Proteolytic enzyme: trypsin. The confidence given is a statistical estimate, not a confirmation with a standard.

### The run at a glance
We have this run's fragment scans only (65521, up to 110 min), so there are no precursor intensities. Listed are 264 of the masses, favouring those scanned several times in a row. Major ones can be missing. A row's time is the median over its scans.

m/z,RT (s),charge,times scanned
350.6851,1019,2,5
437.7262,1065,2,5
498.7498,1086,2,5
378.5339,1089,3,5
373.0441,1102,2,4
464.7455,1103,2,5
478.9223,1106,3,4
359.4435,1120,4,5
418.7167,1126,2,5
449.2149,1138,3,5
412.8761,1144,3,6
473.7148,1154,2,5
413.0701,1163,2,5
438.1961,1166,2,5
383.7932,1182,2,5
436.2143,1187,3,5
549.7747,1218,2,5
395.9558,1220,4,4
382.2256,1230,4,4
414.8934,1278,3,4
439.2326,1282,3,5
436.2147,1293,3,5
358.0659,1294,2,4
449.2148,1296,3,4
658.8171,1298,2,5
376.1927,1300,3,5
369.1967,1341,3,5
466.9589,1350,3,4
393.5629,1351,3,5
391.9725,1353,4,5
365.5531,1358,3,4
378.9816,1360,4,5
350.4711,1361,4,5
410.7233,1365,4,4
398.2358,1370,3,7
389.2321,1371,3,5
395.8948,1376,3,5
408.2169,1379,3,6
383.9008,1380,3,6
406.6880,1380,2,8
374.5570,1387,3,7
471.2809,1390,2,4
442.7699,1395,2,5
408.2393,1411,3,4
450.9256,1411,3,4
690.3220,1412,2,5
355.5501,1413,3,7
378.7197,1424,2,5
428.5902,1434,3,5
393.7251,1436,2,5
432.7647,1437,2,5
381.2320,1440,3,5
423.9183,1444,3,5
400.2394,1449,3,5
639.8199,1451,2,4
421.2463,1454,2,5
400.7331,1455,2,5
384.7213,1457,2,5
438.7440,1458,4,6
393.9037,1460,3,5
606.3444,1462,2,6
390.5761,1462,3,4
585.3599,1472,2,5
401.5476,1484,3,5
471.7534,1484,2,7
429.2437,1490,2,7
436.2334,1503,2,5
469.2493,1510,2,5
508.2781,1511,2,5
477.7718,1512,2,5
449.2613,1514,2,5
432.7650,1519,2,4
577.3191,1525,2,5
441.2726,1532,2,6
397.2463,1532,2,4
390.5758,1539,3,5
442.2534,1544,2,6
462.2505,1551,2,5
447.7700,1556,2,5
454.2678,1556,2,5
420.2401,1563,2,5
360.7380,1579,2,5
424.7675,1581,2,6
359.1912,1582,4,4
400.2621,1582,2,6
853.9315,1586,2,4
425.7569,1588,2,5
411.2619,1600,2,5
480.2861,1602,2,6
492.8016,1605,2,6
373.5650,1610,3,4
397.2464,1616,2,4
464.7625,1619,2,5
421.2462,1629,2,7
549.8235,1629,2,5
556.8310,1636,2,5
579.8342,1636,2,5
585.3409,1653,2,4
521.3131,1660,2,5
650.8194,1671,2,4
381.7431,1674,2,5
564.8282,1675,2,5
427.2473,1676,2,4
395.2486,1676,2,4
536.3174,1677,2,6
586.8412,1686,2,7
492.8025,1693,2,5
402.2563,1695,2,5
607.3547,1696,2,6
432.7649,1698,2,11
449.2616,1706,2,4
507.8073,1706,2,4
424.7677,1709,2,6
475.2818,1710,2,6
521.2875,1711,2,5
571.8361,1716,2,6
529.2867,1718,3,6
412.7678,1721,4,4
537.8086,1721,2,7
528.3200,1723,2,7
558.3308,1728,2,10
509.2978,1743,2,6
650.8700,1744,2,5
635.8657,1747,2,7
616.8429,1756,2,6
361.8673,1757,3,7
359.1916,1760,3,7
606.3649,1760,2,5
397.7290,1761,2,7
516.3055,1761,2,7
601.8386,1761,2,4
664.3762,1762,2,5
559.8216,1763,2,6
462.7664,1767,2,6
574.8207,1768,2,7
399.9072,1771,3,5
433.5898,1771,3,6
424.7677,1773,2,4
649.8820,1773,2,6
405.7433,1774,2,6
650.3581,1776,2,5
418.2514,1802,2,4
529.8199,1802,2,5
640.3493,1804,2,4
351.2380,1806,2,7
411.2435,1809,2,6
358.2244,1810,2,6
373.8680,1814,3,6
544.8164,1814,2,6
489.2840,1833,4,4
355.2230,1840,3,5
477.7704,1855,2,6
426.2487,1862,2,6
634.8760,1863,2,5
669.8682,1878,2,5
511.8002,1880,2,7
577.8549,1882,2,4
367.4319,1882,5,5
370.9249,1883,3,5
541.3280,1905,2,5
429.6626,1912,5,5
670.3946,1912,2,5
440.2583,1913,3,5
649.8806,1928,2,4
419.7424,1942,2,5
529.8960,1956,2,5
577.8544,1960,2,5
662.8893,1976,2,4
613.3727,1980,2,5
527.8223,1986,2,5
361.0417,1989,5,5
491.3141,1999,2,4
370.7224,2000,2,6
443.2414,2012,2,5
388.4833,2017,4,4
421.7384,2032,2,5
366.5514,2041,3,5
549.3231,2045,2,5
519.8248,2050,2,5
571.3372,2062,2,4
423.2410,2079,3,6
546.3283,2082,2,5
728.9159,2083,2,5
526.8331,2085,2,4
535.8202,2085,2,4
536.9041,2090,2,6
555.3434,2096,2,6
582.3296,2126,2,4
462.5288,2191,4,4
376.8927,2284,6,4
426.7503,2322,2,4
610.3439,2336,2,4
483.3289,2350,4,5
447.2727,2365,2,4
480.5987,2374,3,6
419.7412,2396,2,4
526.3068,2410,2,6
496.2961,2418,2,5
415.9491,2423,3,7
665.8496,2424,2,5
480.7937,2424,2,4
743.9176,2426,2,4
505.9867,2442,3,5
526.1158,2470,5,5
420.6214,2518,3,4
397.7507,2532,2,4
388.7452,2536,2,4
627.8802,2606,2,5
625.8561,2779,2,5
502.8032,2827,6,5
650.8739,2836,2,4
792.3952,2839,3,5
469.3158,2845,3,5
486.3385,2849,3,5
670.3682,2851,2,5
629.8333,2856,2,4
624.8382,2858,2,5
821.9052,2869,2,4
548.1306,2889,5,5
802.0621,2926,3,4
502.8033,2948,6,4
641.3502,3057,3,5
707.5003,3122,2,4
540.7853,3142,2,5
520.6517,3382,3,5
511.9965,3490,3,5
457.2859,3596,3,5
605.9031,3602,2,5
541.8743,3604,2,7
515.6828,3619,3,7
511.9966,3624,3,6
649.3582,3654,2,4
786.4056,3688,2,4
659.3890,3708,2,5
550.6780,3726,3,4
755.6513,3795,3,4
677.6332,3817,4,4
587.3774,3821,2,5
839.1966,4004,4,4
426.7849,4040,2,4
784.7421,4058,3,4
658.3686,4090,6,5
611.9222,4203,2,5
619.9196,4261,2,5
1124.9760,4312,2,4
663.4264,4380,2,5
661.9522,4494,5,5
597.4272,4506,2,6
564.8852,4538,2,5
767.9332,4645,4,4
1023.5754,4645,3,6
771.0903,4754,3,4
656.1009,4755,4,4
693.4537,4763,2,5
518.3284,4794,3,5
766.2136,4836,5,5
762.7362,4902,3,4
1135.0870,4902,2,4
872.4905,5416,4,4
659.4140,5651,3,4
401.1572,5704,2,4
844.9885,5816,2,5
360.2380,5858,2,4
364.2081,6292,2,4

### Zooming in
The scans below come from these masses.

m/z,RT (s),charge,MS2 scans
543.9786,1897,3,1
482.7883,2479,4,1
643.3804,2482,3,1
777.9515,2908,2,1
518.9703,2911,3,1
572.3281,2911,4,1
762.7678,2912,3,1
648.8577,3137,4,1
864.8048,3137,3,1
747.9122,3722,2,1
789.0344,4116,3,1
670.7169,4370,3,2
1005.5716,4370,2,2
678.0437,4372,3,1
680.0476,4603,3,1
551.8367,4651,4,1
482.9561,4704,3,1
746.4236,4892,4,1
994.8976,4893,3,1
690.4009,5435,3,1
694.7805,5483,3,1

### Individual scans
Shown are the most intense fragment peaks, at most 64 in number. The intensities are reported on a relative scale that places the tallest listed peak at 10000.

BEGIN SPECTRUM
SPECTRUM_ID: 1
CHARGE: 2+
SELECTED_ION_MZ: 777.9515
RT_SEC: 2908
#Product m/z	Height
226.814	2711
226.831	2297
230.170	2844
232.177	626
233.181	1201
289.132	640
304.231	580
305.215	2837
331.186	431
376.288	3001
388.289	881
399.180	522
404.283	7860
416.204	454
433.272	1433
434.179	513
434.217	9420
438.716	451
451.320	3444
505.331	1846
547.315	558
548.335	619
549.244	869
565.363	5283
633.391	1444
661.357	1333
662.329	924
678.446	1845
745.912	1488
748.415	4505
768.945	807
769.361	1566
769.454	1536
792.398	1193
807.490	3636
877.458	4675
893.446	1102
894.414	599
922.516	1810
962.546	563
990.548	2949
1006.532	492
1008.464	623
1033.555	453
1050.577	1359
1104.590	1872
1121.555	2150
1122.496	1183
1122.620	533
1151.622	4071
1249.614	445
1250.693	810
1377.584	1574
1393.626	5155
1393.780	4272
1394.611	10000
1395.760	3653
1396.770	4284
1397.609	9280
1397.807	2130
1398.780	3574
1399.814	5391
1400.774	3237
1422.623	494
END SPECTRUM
Peptide call: (+304.21)-VTQDEINK(+304.21) 99%
Peak assignments: {"305.22": "cleaved tag", "376.29": "a1", "404.28": "b1", "451.32": "y1", "505.33": "b2", "548.34": "y2-NH3", "565.36": "y2", "633.39": "b3", "678.45": "y3", "748.42": "b4", "768.95": "p-H2O^2+", "807.49": "y4", "877.46": "b5", "922.52": "y5", "962.55": "a6", "990.55": "b6", "1033.56": "y6-NH3", "1050.58": "y6", "1104.59": "b7", "1151.62": "y7"}
Probable second peptide in the scan: (+304.21)-QNNMTLDQMR (2+), giving y3 434.22, b2 547.32, y4 549.24, b3 661.36, y5 662.33, b4 792.40, b5 893.45, y7 894.41, b6 1006.53, y8 1008.46, b7 1121.56, y9 1122.50, b8 1249.61

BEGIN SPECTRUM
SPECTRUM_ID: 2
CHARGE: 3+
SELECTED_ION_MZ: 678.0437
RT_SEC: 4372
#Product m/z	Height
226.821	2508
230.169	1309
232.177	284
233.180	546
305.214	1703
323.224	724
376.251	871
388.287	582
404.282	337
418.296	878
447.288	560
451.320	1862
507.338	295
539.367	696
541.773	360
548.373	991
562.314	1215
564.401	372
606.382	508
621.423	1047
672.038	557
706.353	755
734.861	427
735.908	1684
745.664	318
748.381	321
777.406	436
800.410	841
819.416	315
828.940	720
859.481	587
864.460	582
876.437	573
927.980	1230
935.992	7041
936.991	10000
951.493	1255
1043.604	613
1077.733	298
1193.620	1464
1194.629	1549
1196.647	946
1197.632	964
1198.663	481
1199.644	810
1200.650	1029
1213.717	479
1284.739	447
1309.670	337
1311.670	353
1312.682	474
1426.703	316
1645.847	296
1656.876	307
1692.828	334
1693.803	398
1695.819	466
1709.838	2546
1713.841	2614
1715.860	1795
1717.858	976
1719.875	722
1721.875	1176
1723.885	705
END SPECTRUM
Peptide call: (+304.21)-AADDAAGLAISEGLK(+304.21) + a sodium ion in place of a proton (+21.982 Da) (site open) 90%
Peak assignments: {"305.21": "cleaved tag", "376.25": "b1", "447.29": "b2", "451.32": "y1", "562.31": "b3", "564.40": "y2", "621.42": "y3", "672.04": "p-H2O^3+", "735.91": "y12^2+", "748.38": "b5", "819.42": "b6", "828.94": "y14^2+", "859.48": "y5", "876.44": "b7", "1043.60": "y7", "1213.72": "y9", "1284.74": "y10", "1656.88": "y14"}

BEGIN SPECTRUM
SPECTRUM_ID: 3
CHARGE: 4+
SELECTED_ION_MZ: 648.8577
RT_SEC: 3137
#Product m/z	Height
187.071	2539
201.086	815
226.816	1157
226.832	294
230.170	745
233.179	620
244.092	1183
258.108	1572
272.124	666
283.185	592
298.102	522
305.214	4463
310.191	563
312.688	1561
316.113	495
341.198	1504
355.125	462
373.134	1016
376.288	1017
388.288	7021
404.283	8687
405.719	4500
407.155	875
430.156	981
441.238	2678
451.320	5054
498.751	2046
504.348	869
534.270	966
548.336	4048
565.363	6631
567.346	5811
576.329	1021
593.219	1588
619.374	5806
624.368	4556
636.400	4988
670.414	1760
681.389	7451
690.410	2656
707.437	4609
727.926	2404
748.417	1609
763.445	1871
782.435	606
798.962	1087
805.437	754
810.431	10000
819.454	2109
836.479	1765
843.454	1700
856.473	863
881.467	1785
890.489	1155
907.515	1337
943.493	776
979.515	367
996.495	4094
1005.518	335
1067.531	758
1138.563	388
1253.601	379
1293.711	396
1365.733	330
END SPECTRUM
Peptide call: (+304.21)-VYGGEADAADK(+304.21)AEAANK(+304.21) 99%
Peak assignments: {"187.07": "internal-GE", "201.09": "internal-EA", "244.09": "internal-GGE", "258.11": "internal-GEA", "272.12": "internal-AEA", "283.19": "y2^2+", "298.10": "internal-EAD-H2O", "305.21": "cleaved tag", "310.19": "y3-NH3^2+", "316.11": "internal-EAD", "373.13": "internal-GEAD", "376.29": "a1", "404.28": "b1", "407.16": "internal-YGGE", "451.32": "y1", "504.35": "internal-K(+304.21)A", "548.34": "y2-NH3", "565.36": "y2", "567.35": "b2", "619.37": "y3-NH3", "624.37": "b3", "636.40": "y3", "670.41": "y7^2+", "681.39": "b4", "690.41": "y4-NH3", "707.44": "y4", "727.93": "y8^2+", "748.42": "internal-DK(+304.21)AE", "763.45": "y9^2+", "782.44": "a5", "798.96": "y10^2+", "810.43": "b5", "819.45": "y5-NH3", "836.48": "y5", "843.45": "b11^2+", "856.47": "y11^2+", "881.47": "b6", "890.49": "y6-NH3", "907.52": "y6", "943.49": "b13^2+", "996.50": "b7", "1005.52": "b15-H2O^2+", "1067.53": "b8", "1138.56": "b9", "1253.60": "b10"}

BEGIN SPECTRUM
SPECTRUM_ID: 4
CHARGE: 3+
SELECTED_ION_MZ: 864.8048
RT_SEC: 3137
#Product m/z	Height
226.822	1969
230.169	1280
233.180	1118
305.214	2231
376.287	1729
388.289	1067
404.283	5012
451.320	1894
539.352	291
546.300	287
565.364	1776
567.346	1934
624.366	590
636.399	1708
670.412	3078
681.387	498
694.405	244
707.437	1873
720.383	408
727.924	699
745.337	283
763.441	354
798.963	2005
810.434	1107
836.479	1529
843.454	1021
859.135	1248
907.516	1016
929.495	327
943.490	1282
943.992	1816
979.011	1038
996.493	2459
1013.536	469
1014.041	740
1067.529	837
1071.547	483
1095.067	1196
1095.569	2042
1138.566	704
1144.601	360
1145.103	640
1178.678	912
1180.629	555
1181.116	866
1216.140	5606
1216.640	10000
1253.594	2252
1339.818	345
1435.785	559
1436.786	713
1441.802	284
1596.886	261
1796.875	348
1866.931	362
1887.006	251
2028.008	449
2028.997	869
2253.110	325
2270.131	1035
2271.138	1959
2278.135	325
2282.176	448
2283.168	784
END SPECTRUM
Same neutral mass as scan 3, in a different charge state and at about the same time. The peaks in common include that scan's y3, y4, y5, y6, y7^2+, y8^2+, y9^2+ and y10^2+.
Peptide call: (+304.21)-VYGGEADAADK(+304.21)AEAANK(+304.21) 99%
Peak assignments: {"305.21": "cleaved tag", "376.29": "a1", "404.28": "b1", "451.32": "y1", "539.35": "a2", "565.36": "y2", "567.35": "b2", "624.37": "b3", "636.40": "y3", "670.41": "y7^2+", "681.39": "b4", "707.44": "y4", "727.92": "y8^2+", "763.44": "y9^2+", "798.96": "y10^2+", "810.43": "b5", "836.48": "y5", "843.45": "b11^2+", "859.14": "p-NH3^3+", "907.52": "y6", "943.49": "b13^2+", "943.99": "b13^2+ 13C", "979.01": "b14^2+", "996.49": "b7", "1013.54": "y15^2+", "1014.04": "y15^2+ 13C", "1067.53": "b8", "1071.55": "b16^2+", "1095.07": "y16^2+", "1095.57": "y16^2+ 13C", "1138.57": "b9", "1253.59": "b10", "1339.82": "y7"}

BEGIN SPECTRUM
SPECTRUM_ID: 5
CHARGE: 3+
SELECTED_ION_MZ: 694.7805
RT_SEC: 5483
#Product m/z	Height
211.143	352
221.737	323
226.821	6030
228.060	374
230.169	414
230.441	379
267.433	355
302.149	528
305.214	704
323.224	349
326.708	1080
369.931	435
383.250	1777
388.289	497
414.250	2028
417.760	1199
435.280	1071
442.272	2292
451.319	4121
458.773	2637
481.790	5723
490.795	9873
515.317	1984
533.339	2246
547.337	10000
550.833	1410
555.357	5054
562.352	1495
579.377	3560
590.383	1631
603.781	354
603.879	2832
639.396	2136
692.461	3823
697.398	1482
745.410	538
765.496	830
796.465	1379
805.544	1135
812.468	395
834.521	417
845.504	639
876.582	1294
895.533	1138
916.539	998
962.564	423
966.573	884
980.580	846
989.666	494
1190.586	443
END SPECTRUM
Peptide call: (+304.21)-HIPLSQILAILQK(+304.21) 99%
Peak assignments: {"211.14": "internal-IP", "305.21": "cleaved tag", "326.71": "b3^2+", "383.25": "b4^2+", "417.76": "b5-H2O^2+", "442.27": "b1", "451.32": "y1", "481.79": "b6-H2O^2+", "490.80": "b6^2+", "547.34": "b7^2+", "555.36": "b2", "562.35": "y2-NH3", "579.38": "y2", "603.88": "b8^2+", "639.40": "b9^2+", "692.46": "y3", "765.50": "b4", "805.54": "y4", "834.52": "b5-H2O", "876.58": "y5", "962.56": "b6-H2O", "980.58": "b6", "989.67": "y6"}

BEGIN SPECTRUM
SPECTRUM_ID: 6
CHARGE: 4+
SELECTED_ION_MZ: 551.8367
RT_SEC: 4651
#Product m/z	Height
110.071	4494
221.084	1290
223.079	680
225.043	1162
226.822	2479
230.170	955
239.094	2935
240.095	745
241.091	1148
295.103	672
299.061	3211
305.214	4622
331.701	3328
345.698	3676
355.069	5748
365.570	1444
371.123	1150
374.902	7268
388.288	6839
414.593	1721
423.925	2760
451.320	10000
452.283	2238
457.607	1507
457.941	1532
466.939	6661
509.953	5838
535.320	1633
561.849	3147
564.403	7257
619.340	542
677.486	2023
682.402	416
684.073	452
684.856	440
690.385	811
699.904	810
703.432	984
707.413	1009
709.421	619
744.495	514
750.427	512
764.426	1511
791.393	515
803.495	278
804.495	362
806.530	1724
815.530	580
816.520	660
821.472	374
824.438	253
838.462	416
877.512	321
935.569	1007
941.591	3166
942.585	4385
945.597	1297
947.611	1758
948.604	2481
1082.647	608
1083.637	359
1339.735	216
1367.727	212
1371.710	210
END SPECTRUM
Peptide call: (+304.21)-FTHK(+304.21)FEELLK(+304.21) 99%
Peak assignments: {"110.07": "imm. H", "305.21": "cleaved tag", "345.70": "b3^2+", "374.90": "b4^3+", "423.93": "b5^3+", "451.32": "y1", "452.28": "b1", "466.94": "b6^3+", "509.95": "b7^3+", "535.32": "b2-H2O", "561.85": "b4^2+", "564.40": "y2", "677.49": "y3", "690.39": "b3", "699.90": "b6^2+", "709.42": "internal-K(+304.21)FE", "764.43": "b7^2+", "806.53": "y4", "838.46": "internal-K(+304.21)FEE", "877.51": "b9^2+", "935.57": "y5", "1082.65": "y6"}

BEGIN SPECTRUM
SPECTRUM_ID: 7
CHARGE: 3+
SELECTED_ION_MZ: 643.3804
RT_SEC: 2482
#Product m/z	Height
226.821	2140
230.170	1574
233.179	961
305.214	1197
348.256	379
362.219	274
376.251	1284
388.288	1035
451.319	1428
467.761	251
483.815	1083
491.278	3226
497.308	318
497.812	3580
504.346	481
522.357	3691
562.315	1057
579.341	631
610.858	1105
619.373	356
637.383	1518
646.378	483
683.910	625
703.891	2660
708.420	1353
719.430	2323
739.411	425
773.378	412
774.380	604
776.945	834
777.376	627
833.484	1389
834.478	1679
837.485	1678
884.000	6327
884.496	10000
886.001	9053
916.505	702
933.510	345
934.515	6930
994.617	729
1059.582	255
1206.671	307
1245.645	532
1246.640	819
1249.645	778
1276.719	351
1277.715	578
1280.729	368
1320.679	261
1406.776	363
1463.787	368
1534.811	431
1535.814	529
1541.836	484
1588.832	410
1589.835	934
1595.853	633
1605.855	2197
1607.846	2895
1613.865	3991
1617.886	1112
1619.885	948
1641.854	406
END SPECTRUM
Peptide call: (+304.21)-ADAK(+304.21)PEADAK(+304.21) 99%
Peak assignments: {"305.21": "cleaved tag", "348.26": "a1", "376.25": "b1", "451.32": "y1", "467.76": "y6^2+", "491.28": "b2", "497.81": "b4^2+", "504.35": "y2-H2O", "522.36": "y2", "562.32": "b3", "610.86": "b6^2+", "619.37": "y3-H2O", "637.38": "y3", "646.38": "b7^2+", "683.91": "y7^2+", "703.89": "b8^2+", "708.42": "y4", "719.43": "y8^2+", "739.41": "b9^2+", "776.95": "y9^2+", "916.51": "y6-H2O", "934.52": "y6", "994.62": "b4", "1406.78": "b8"}

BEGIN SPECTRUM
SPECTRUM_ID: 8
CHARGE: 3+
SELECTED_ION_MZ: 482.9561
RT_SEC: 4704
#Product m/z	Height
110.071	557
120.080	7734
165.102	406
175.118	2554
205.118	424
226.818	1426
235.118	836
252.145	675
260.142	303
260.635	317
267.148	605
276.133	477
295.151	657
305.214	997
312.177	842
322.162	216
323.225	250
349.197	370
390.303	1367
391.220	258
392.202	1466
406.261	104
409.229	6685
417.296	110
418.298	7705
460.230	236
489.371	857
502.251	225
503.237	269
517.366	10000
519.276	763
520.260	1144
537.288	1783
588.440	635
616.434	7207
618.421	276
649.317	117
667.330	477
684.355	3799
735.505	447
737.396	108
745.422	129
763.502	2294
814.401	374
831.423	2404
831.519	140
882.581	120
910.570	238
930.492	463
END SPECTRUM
Peptide call: (+304.21)-LVVFFQPHR 99%
Peak assignments: {"110.07": "imm. H", "120.08": "imm. F", "175.12": "y1", "205.12": "y3^2+", "235.12": "internal-PH", "260.64": "y4-NH3^2+", "276.13": "internal-FQ", "295.15": "y2-NH3", "305.21": "cleaved tag", "312.18": "y2", "390.30": "a1", "391.22": "y3-H2O", "392.20": "y3-NH3", "409.23": "y3", "418.30": "b1", "489.37": "a2", "517.37": "b2", "519.28": "y4-H2O", "520.26": "y4-NH3", "537.29": "y4", "588.44": "a3", "616.43": "b3", "667.33": "y5-NH3", "684.36": "y5", "735.51": "a4", "763.50": "b4", "814.40": "y6-NH3", "831.42": "y6", "882.58": "a5", "910.57": "b5", "930.49": "y7"}

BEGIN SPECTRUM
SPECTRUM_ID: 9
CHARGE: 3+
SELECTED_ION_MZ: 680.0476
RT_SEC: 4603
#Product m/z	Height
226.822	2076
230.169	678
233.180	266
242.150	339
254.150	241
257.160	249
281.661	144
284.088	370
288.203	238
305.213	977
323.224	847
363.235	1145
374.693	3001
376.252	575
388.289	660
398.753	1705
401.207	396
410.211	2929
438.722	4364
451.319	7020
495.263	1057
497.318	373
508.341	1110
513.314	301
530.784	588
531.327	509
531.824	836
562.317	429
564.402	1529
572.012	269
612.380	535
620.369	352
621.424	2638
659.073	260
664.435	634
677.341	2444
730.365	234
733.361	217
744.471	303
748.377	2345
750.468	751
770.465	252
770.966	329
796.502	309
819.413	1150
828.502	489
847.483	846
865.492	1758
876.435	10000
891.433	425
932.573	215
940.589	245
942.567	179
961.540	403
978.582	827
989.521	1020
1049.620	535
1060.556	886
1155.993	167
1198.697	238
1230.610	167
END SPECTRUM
Compared with scan 2, the neutral mass is about 6.01 Da heavier. Shared peaks include that scan's b1, b3, b5, b6, b7, y1, y2 and y3. Shifted by that mass: that scan's y5 to 865.49, y7 to 1049.62.
Peptide call: (+304.21)-AADDAAGLAIS(+27.99)EGLK(+304.21) 90%
Peak assignments: {"242.15": "internal-AGL", "305.21": "cleaved tag", "376.25": "b1", "451.32": "y1", "562.32": "b3", "564.40": "y2", "621.42": "y3", "677.34": "b4", "730.37": "b5-H2O", "748.38": "b5", "750.47": "y4", "819.41": "b6", "847.48": "y5-H2O", "865.49": "y5", "876.44": "b7", "961.54": "y6-NH3", "978.58": "y6", "989.52": "b8", "1049.62": "y7", "1060.56": "b9"}

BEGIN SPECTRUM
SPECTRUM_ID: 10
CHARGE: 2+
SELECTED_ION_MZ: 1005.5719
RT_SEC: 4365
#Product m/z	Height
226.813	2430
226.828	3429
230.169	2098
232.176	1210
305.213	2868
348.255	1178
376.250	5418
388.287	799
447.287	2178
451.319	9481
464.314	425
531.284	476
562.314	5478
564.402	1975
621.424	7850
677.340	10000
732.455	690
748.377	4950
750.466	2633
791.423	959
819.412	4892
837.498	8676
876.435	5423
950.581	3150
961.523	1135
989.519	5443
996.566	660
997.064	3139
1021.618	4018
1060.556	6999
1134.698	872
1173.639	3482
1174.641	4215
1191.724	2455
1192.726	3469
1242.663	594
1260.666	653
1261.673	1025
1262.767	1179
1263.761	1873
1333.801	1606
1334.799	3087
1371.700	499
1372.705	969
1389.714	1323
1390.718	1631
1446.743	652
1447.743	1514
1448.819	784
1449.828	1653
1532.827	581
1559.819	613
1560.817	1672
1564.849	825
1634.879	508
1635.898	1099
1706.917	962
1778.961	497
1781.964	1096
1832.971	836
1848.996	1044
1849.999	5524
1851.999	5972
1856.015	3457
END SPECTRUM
Against scan 2, the neutral mass is about 21.98 Da lighter. Recurring here: scan 2's b2, b3, b5, b6, b7, y1, y2 and y3. Shifted by that mass: scan 2's y5 to 837.50, y7 to 1021.62, y9 to 1191.72, y10 to 1262.77, y14 to 1634.88.
Peptide call: (+304.21)-AADDAAGLAISEGLK(+304.21) 99%
Peak assignments: {"305.21": "cleaved tag", "348.26": "a1", "376.25": "b1", "447.29": "b2", "451.32": "y1", "562.31": "b3", "564.40": "y2", "621.42": "y3", "677.34": "b4", "732.46": "y4-H2O", "748.38": "b5", "750.47": "y4", "791.42": "a6", "819.41": "b6", "837.50": "y5", "876.44": "b7", "950.58": "y6", "961.52": "a8", "989.52": "b8", "996.57": "p-H2O^2+", "997.06": "p-NH3^2+", "1021.62": "y7", "1060.56": "b9", "1134.70": "y8", "1173.64": "b10", "1174.64": "b10 13C", "1191.72": "y9", "1192.73": "y9 13C", "1242.66": "b11-H2O", "1260.67": "b11", "1262.77": "y10", "1333.80": "y11", "1371.70": "b12-H2O", "1389.71": "b12", "1390.72": "b12 13C", "1446.74": "b13", "1448.82": "y12", "1559.82": "b14", "1634.88": "y14"}

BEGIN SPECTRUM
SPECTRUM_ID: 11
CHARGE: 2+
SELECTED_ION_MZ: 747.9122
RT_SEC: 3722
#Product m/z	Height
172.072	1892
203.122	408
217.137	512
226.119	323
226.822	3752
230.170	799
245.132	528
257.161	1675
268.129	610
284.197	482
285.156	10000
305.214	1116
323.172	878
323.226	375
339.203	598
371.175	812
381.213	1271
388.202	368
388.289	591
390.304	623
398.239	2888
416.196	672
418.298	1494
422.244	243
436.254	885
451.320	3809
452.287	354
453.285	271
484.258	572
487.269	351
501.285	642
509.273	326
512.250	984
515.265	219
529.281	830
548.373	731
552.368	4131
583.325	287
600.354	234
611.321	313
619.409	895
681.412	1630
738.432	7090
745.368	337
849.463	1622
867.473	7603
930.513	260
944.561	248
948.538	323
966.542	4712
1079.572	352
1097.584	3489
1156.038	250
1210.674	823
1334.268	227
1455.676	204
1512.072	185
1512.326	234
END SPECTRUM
Peptide call: NGLLMVEGETK(+304.21) 99%
Peak assignments: {"172.07": "b2", "217.14": "internal-LM-CO", "245.13": "internal-LM", "257.16": "a3", "268.13": "b3-NH3", "284.20": "internal-GLL", "285.16": "b3", "305.21": "cleaved tag", "381.21": "b4-NH3", "398.24": "b4", "451.32": "y1", "501.29": "a5", "512.25": "b5-NH3", "529.28": "b5", "552.37": "y2", "611.32": "b6-NH3", "681.41": "y3", "738.43": "y4", "849.46": "y5-H2O", "867.47": "y5", "948.54": "y6-H2O", "966.54": "y6", "1079.57": "y7-H2O", "1097.58": "y7", "1210.67": "y8"}

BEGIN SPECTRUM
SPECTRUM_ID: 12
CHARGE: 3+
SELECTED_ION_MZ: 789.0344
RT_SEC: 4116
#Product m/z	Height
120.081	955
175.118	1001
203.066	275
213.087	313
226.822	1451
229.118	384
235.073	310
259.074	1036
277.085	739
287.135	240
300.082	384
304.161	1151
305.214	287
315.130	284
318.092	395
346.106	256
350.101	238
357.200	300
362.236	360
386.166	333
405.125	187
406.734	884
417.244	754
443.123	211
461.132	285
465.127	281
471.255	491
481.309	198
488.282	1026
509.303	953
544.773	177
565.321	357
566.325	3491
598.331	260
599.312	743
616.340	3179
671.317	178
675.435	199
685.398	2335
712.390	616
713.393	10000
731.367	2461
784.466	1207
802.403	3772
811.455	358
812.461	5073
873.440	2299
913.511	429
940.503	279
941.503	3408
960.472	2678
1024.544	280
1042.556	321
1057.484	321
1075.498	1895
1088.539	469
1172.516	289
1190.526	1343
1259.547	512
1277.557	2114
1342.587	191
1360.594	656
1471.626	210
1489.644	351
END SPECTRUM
Peptide call: (+304.21)-GFGFVEM(+15.99)SDDSAADQAIER 99%
Peak assignments: {"120.08": "imm. F", "175.12": "y1", "203.07": "internal-SD", "229.12": "internal-VE", "235.07": "internal-M(+15.99)S", "259.07": "internal-EM(+15.99)-H2O", "277.09": "internal-EM(+15.99)", "287.14": "y2-NH3", "300.08": "internal-SDD-H2O", "304.16": "y2", "305.21": "cleaved tag", "315.13": "internal-ADQ", "318.09": "internal-SDD", "350.10": "internal-M(+15.99)SD", "362.24": "b1", "386.17": "internal-AADQ", "405.13": "internal-SDDS", "417.24": "y3", "465.13": "internal-M(+15.99)SDD", "471.26": "y4-NH3", "481.31": "a2", "488.28": "y4", "509.30": "b2", "566.33": "b3", "598.33": "y5-H2O", "599.31": "y5-NH3", "616.34": "y5", "685.40": "a4", "713.39": "b4", "731.37": "y6", "784.47": "a5", "802.40": "y7", "812.46": "b5", "873.44": "y8", "913.51": "a6", "941.50": "b6", "960.47": "y9", "1024.54": "b7-CH4SO", "1057.48": "y10-H2O", "1075.50": "y10", "1088.54": "b7", "1172.52": "y11-H2O", "1190.53": "y11", "1259.55": "y12-H2O", "1277.56": "y12", "1360.59": "y13-CH4SO", "1489.64": "y14-CH4SO"}

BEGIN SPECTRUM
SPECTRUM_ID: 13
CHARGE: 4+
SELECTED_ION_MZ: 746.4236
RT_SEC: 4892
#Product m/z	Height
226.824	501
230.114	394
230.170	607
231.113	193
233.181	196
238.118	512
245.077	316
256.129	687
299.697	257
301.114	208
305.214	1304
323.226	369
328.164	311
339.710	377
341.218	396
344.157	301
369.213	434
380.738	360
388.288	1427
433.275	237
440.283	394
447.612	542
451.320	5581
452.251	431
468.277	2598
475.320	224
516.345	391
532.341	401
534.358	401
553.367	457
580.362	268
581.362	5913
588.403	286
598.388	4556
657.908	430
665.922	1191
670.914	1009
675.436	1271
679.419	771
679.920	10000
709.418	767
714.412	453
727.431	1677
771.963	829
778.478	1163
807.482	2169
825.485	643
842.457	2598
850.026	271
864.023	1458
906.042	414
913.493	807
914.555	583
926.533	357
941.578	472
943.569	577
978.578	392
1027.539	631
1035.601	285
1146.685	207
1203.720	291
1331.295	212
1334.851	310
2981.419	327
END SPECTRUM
Peptide call: (+304.21)-YIPFTK(+304.21)PSALTQNADEFK(+304.21) 99%
Peak assignments: {"230.11": "internal-TQ", "238.12": "internal-PSA-H2O", "245.08": "internal-DE", "256.13": "internal-PSA", "299.70": "y2^2+", "301.11": "internal-NAD", "305.21": "cleaved tag", "344.16": "internal-TQN", "369.21": "internal-PSAL", "440.28": "a1", "451.32": "y1", "468.28": "b1", "516.35": "internal-TK(+304.21)-H2O", "534.36": "internal-TK(+304.21)", "553.37": "a2", "581.36": "b2", "598.39": "y2", "670.91": "b6-H2O^2+", "679.92": "b6^2+", "709.42": "y3-H2O", "727.43": "y3", "771.96": "b8^2+", "778.48": "internal-PFTK(+304.21)", "807.48": "b9^2+", "825.49": "b4", "842.46": "y4", "864.02": "b10^2+", "906.04": "b11-NH3^2+", "913.49": "y5", "914.56": "b11^2+", "926.53": "b5", "978.58": "b12^2+", "1027.54": "y6", "1035.60": "b13^2+"}

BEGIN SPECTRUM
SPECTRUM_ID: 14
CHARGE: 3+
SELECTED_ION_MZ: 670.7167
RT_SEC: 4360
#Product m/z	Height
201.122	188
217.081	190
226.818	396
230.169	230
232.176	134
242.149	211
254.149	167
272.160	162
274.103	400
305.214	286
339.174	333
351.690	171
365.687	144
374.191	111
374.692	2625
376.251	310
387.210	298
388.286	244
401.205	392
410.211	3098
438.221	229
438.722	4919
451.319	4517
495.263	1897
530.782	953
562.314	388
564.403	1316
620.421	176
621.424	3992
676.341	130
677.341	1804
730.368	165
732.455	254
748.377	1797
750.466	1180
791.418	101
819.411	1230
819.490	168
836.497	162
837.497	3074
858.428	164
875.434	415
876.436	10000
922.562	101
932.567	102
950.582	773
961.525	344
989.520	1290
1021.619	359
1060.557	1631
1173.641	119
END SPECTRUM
Same neutral mass as scan 10, at another charge and at about the same time. Shared peaks include that scan's b10, y1, y2, y3, y4, y5, y6 and y7.
Peptide call: (+304.21)-AADDAAGLAISEGLK(+304.21) 99%
Peak assignments: {"201.12": "internal-IS", "217.08": "internal-SE", "242.15": "internal-AGL", "254.15": "internal-AIS-H2O", "272.16": "internal-AIS", "274.10": "internal-SEG", "305.21": "cleaved tag", "376.25": "b1", "451.32": "y1", "562.31": "b3", "564.40": "y2", "621.42": "y3", "677.34": "b4", "730.37": "b5-H2O", "732.46": "y4-H2O", "748.38": "b5", "750.47": "y4", "791.42": "a6", "819.41": "b6", "819.49": "y5-H2O", "837.50": "y5", "858.43": "b7-H2O", "876.44": "b7", "932.57": "y6-H2O", "950.58": "y6", "961.53": "a8", "989.52": "b8", "1021.62": "y7", "1060.56": "b9", "1173.64": "b10"}

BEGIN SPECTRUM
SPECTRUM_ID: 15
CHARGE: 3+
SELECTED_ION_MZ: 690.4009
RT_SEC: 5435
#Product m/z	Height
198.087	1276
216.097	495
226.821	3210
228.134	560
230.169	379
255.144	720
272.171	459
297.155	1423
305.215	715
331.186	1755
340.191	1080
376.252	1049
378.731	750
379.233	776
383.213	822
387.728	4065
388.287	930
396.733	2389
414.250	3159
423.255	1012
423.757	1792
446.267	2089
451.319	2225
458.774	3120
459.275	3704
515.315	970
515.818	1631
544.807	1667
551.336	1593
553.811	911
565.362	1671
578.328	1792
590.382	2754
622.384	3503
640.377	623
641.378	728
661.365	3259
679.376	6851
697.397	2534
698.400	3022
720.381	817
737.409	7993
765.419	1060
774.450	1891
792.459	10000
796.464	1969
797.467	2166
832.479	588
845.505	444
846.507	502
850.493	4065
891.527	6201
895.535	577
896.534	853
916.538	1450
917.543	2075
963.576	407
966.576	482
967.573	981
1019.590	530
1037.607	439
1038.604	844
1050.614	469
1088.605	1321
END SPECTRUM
Peptide call: (+304.21)-AAMTLVQSLLN(+0.98)GNK(+304.21) 99%
Peak assignments: {"198.09": "internal-QS-H2O", "216.10": "internal-QS", "228.13": "internal-VQ", "305.22": "cleaved tag", "376.25": "b1", "451.32": "y1", "565.36": "y2", "578.33": "b3", "622.38": "y3", "661.37": "b4-H2O", "679.38": "b4", "720.38": "y4-NH3", "737.41": "y4", "774.45": "b5-H2O", "792.46": "b5", "850.49": "y5", "891.53": "b6", "963.58": "y6", "1019.59": "b7", "1050.61": "y7", "1088.61": "b8-H2O"}

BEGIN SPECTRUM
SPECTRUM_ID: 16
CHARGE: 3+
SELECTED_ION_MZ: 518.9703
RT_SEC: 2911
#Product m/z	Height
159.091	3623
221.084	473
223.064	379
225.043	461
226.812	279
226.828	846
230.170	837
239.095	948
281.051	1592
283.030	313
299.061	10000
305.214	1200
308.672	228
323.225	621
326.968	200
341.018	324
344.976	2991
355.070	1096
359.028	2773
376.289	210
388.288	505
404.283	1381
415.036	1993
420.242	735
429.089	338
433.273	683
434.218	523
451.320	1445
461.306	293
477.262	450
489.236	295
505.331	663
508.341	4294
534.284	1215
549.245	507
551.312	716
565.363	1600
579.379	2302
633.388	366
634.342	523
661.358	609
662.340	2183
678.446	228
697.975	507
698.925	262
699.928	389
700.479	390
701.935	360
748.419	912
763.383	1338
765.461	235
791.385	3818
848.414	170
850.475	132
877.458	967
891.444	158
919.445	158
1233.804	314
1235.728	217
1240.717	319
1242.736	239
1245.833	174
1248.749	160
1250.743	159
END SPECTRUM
The same neutral mass as scan 1, in a different charge state and at about the same time. The peaks in common include scan 1's b1, b2, b3, b4, b5, y1, y2 and y3.
Peptide call: (+304.21)-VTQDEINK(+304.21) 90%
Peak assignments: {"305.21": "cleaved tag", "376.29": "a1", "404.28": "b1", "451.32": "y1", "505.33": "b2", "565.36": "y2", "633.39": "b3", "678.45": "y3", "748.42": "b4", "877.46": "b5"}

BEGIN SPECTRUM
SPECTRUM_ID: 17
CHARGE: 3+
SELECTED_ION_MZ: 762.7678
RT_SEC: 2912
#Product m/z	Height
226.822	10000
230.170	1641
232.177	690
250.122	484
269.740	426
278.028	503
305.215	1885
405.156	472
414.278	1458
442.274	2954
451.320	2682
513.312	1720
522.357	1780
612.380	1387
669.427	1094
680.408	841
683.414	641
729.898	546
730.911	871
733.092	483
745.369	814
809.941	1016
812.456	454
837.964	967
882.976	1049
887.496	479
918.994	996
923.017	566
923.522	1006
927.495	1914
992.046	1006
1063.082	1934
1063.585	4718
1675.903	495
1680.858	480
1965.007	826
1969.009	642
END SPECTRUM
Peptide call: (+304.21)-HAVAEDK(+304.21)EEFAK(+304.21) 99%
Peak assignments: {"305.22": "cleaved tag", "414.28": "a1", "442.27": "b1", "451.32": "y1", "513.31": "b2", "522.36": "y2", "612.38": "b3", "669.43": "y3", "683.41": "b4", "812.46": "b5", "837.96": "y9^2+", "882.98": "b10^2+", "887.50": "y10^2+", "923.02": "y11^2+", "923.52": "y11^2+ 13C", "927.50": "b6"}

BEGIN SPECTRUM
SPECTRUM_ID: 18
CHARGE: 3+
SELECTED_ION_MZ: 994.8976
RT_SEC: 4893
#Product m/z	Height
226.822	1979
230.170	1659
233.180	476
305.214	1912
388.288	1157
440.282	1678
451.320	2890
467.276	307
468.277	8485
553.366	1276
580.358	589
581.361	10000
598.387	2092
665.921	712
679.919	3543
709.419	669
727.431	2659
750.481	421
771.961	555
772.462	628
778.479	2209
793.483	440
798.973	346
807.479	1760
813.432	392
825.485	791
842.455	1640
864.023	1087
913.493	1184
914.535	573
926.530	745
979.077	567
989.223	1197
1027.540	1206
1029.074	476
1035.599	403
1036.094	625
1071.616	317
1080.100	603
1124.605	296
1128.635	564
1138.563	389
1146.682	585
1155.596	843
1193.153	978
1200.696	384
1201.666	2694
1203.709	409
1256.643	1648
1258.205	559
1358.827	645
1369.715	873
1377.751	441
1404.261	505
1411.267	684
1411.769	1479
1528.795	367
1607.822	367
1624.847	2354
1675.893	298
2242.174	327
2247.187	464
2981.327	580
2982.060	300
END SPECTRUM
The same neutral mass as scan 13, at another charge and at about the same time. The peaks in common include that scan's b10^2+, b13^2+, y1, y2, y3, y4, y5 and y6.
Peptide call: (+304.21)-YIPFTK(+304.21)PSALTQNADEFK(+304.21) 99%
Peak assignments: {"305.21": "cleaved tag", "440.28": "a1", "451.32": "y1", "468.28": "b1", "553.37": "a2", "581.36": "b2", "598.39": "y2", "679.92": "b6^2+", "709.42": "y3-H2O", "727.43": "y3", "771.96": "b8^2+", "772.46": "b8^2+ 13C", "778.48": "internal-PFTK(+304.21)", "798.97": "b9-NH3^2+", "807.48": "b9^2+", "825.49": "b4", "842.46": "y4", "864.02": "b10^2+", "913.49": "y5", "926.53": "b5", "989.22": "p-NH3^3+", "1027.54": "y6", "1029.07": "y13^2+", "1035.60": "b13^2+", "1036.09": "b13^2+ 13C", "1128.64": "b15^2+", "1138.56": "y7-NH3", "1155.60": "y7", "1193.15": "b16^2+", "1201.67": "y16^2+", "1256.64": "y8", "1258.21": "y17^2+", "1358.83": "b6", "1369.72": "y9", "1607.82": "y12-NH3", "1624.85": "y12"}

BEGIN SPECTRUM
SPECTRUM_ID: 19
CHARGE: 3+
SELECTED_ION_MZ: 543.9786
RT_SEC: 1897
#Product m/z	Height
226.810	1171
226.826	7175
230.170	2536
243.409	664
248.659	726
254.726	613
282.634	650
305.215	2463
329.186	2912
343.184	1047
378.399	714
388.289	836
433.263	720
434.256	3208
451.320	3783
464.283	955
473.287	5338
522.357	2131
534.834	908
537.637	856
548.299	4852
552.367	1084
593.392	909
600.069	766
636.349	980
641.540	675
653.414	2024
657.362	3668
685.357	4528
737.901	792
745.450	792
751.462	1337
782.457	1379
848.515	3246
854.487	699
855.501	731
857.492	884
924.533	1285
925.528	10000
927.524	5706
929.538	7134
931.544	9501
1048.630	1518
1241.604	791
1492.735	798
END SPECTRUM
Peptide call: (+304.21)-ENHPPGTAAK(+304.21) 99%
Peak assignments: {"305.22": "cleaved tag", "343.18": "b3^2+", "434.26": "b1", "451.32": "y1", "464.28": "y7-H2O^2+", "473.29": "y7^2+", "522.36": "y2", "548.30": "b2", "593.39": "y3", "657.36": "a3", "685.36": "b3", "751.46": "y5", "848.52": "y6"}

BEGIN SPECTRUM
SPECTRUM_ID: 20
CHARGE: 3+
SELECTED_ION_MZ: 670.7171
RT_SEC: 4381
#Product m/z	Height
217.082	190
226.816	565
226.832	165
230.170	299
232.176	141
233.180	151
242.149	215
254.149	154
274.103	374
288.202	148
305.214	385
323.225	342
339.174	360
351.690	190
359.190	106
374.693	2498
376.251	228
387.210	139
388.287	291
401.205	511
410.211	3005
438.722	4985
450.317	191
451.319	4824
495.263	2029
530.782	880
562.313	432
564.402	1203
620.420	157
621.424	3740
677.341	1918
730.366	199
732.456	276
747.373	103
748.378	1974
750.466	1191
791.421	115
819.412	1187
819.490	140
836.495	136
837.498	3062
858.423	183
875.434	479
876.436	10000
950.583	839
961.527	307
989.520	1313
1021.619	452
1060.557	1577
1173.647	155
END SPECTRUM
The same neutral mass as scan 10, at another charge and at about the same time. Shared peaks include that scan's b10, y1, y2, y3, y4, y5, y6 and y7.
Peptide call: (+304.21)-AADDAAGLAISEGLK(+304.21) 99%
Peak assignments: {"217.08": "internal-SE", "242.15": "internal-AGL", "274.10": "internal-SEG", "305.21": "cleaved tag", "376.25": "b1", "401.21": "internal-AISE", "451.32": "y1", "562.31": "b3", "564.40": "y2", "621.42": "y3", "677.34": "b4", "730.37": "b5-H2O", "732.46": "y4-H2O", "748.38": "b5", "750.47": "y4", "791.42": "a6", "819.41": "b6", "819.49": "y5-H2O", "837.50": "y5", "858.42": "b7-H2O", "876.44": "b7", "950.58": "y6", "961.53": "a8", "989.52": "b8", "1021.62": "y7", "1060.56": "b9", "1173.65": "b10"}

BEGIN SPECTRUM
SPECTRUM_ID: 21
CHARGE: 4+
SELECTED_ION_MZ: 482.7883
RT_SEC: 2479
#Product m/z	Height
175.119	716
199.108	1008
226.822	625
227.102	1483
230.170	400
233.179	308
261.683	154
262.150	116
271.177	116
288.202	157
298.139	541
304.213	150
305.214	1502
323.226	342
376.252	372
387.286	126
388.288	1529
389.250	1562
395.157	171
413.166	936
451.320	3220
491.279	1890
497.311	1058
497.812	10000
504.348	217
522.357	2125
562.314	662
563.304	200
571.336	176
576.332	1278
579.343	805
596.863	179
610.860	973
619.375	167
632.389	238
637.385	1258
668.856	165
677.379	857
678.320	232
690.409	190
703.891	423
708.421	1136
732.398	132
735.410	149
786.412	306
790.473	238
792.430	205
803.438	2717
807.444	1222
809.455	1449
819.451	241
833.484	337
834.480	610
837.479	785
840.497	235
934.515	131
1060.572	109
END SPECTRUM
Same neutral mass as scan 7, at another charge and at about the same time. Recurring here: that scan's b4^2+, b6^2+, b8^2+, y1, y2, y3, y4 and y6.
Peptide call: (+304.21)-ADAK(+304.21)PEADAK(+304.21) 99%
Peak assignments: {"199.11": "internal-PE-CO", "227.10": "internal-PE", "261.68": "y2^2+", "298.14": "internal-PEA", "305.21": "cleaved tag", "376.25": "b1", "413.17": "internal-PEAD", "451.32": "y1", "491.28": "b2", "497.81": "b4^2+", "504.35": "y2-H2O", "522.36": "y2", "562.31": "b3", "610.86": "b6^2+", "619.38": "y3-H2O", "637.39": "y3", "690.41": "y4-H2O", "703.89": "b8^2+", "708.42": "y4", "819.45": "y5-H2O", "934.52": "y6"}

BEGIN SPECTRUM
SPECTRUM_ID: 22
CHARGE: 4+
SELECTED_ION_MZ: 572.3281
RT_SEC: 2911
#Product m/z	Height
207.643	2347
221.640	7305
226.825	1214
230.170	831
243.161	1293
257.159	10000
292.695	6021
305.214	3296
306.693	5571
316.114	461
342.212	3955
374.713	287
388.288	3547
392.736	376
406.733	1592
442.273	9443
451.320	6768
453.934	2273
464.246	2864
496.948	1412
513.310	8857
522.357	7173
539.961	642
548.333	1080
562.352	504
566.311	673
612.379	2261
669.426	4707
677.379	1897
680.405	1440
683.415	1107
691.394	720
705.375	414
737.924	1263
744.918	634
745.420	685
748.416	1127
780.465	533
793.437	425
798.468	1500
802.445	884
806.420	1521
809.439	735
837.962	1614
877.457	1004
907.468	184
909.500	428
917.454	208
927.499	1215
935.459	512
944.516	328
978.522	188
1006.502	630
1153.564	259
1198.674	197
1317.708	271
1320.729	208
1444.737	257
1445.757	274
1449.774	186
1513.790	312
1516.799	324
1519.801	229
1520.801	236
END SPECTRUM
The same neutral mass as scan 17, in a different charge state and at about the same time. Shared peaks include scan 17's b1, b2, b3, b4, y1, y2, y3 and y9^2+.
Peptide call: (+304.21)-HAVAEDK(+304.21)EEFAK(+304.21) 99%
Peak assignments: {"221.64": "b1^2+", "257.16": "b2^2+", "305.21": "cleaved tag", "306.69": "b3^2+", "316.11": "internal-AED", "342.21": "b4^2+", "406.73": "b5^2+", "442.27": "b1", "451.32": "y1", "453.93": "b7^3+", "464.25": "b6^2+", "496.95": "b8^3+", "513.31": "b2", "522.36": "y2", "539.96": "b9^3+", "548.33": "internal-DK(+304.21)", "562.35": "internal-K(+304.21)E", "612.38": "b3", "669.43": "y3", "677.38": "internal-EDK(+304.21)", "683.42": "b4", "691.39": "internal-K(+304.21)EE", "737.92": "y7^2+", "744.92": "b8^2+", "745.42": "b8^2+ 13C", "748.42": "internal-AEDK(+304.21)", "780.47": "y4-H2O", "793.44": "y8-H2O^2+", "798.47": "y4", "802.45": "y8^2+", "806.42": "internal-EDK(+304.21)E", "809.44": "b9^2+", "837.96": "y9^2+", "909.50": "y5-H2O"}

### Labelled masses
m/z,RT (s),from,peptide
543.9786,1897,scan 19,(+304.21)-ENHPPGTAAK(+304.21)
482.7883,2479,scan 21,(+304.21)-ADAK(+304.21)PEADAK(+304.21)
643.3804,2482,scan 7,(+304.21)-ADAK(+304.21)PEADAK(+304.21)
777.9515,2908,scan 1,(+304.21)-VTQDEINK(+304.21)
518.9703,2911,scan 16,(+304.21)-VTQDEINK(+304.21)
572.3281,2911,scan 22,(+304.21)-HAVAEDK(+304.21)EEFAK(+304.21)
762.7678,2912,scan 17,(+304.21)-HAVAEDK(+304.21)EEFAK(+304.21)
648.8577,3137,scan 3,(+304.21)-VYGGEADAADK(+304.21)AEAANK(+304.21)
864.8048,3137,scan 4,(+304.21)-VYGGEADAADK(+304.21)AEAANK(+304.21)
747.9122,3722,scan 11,NGLLMVEGETK(+304.21)
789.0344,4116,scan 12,(+304.21)-GFGFVEM(+15.99)SDDSAADQAIER
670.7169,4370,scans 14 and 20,(+304.21)-AADDAAGLAISEGLK(+304.21)
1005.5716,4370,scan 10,(+304.21)-AADDAAGLAISEGLK(+304.21)
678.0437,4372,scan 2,(+304.21)-AADDAAGLAISEGLK(+304.21) + a sodium ion in place of a proton (+21.982 Da) (site open)
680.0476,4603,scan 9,(+304.21)-AADDAAGLAIS(+27.99)EGLK(+304.21)
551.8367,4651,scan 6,(+304.21)-FTHK(+304.21)FEELLK(+304.21)
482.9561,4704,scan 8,(+304.21)-LVVFFQPHR
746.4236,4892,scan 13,(+304.21)-YIPFTK(+304.21)PSALTQNADEFK(+304.21)
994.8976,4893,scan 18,(+304.21)-YIPFTK(+304.21)PSALTQNADEFK(+304.21)
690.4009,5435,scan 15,(+304.21)-AAMTLVQSLLN(+0.98)GNK(+304.21)
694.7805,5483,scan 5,(+304.21)-HIPLSQILAILQK(+304.21)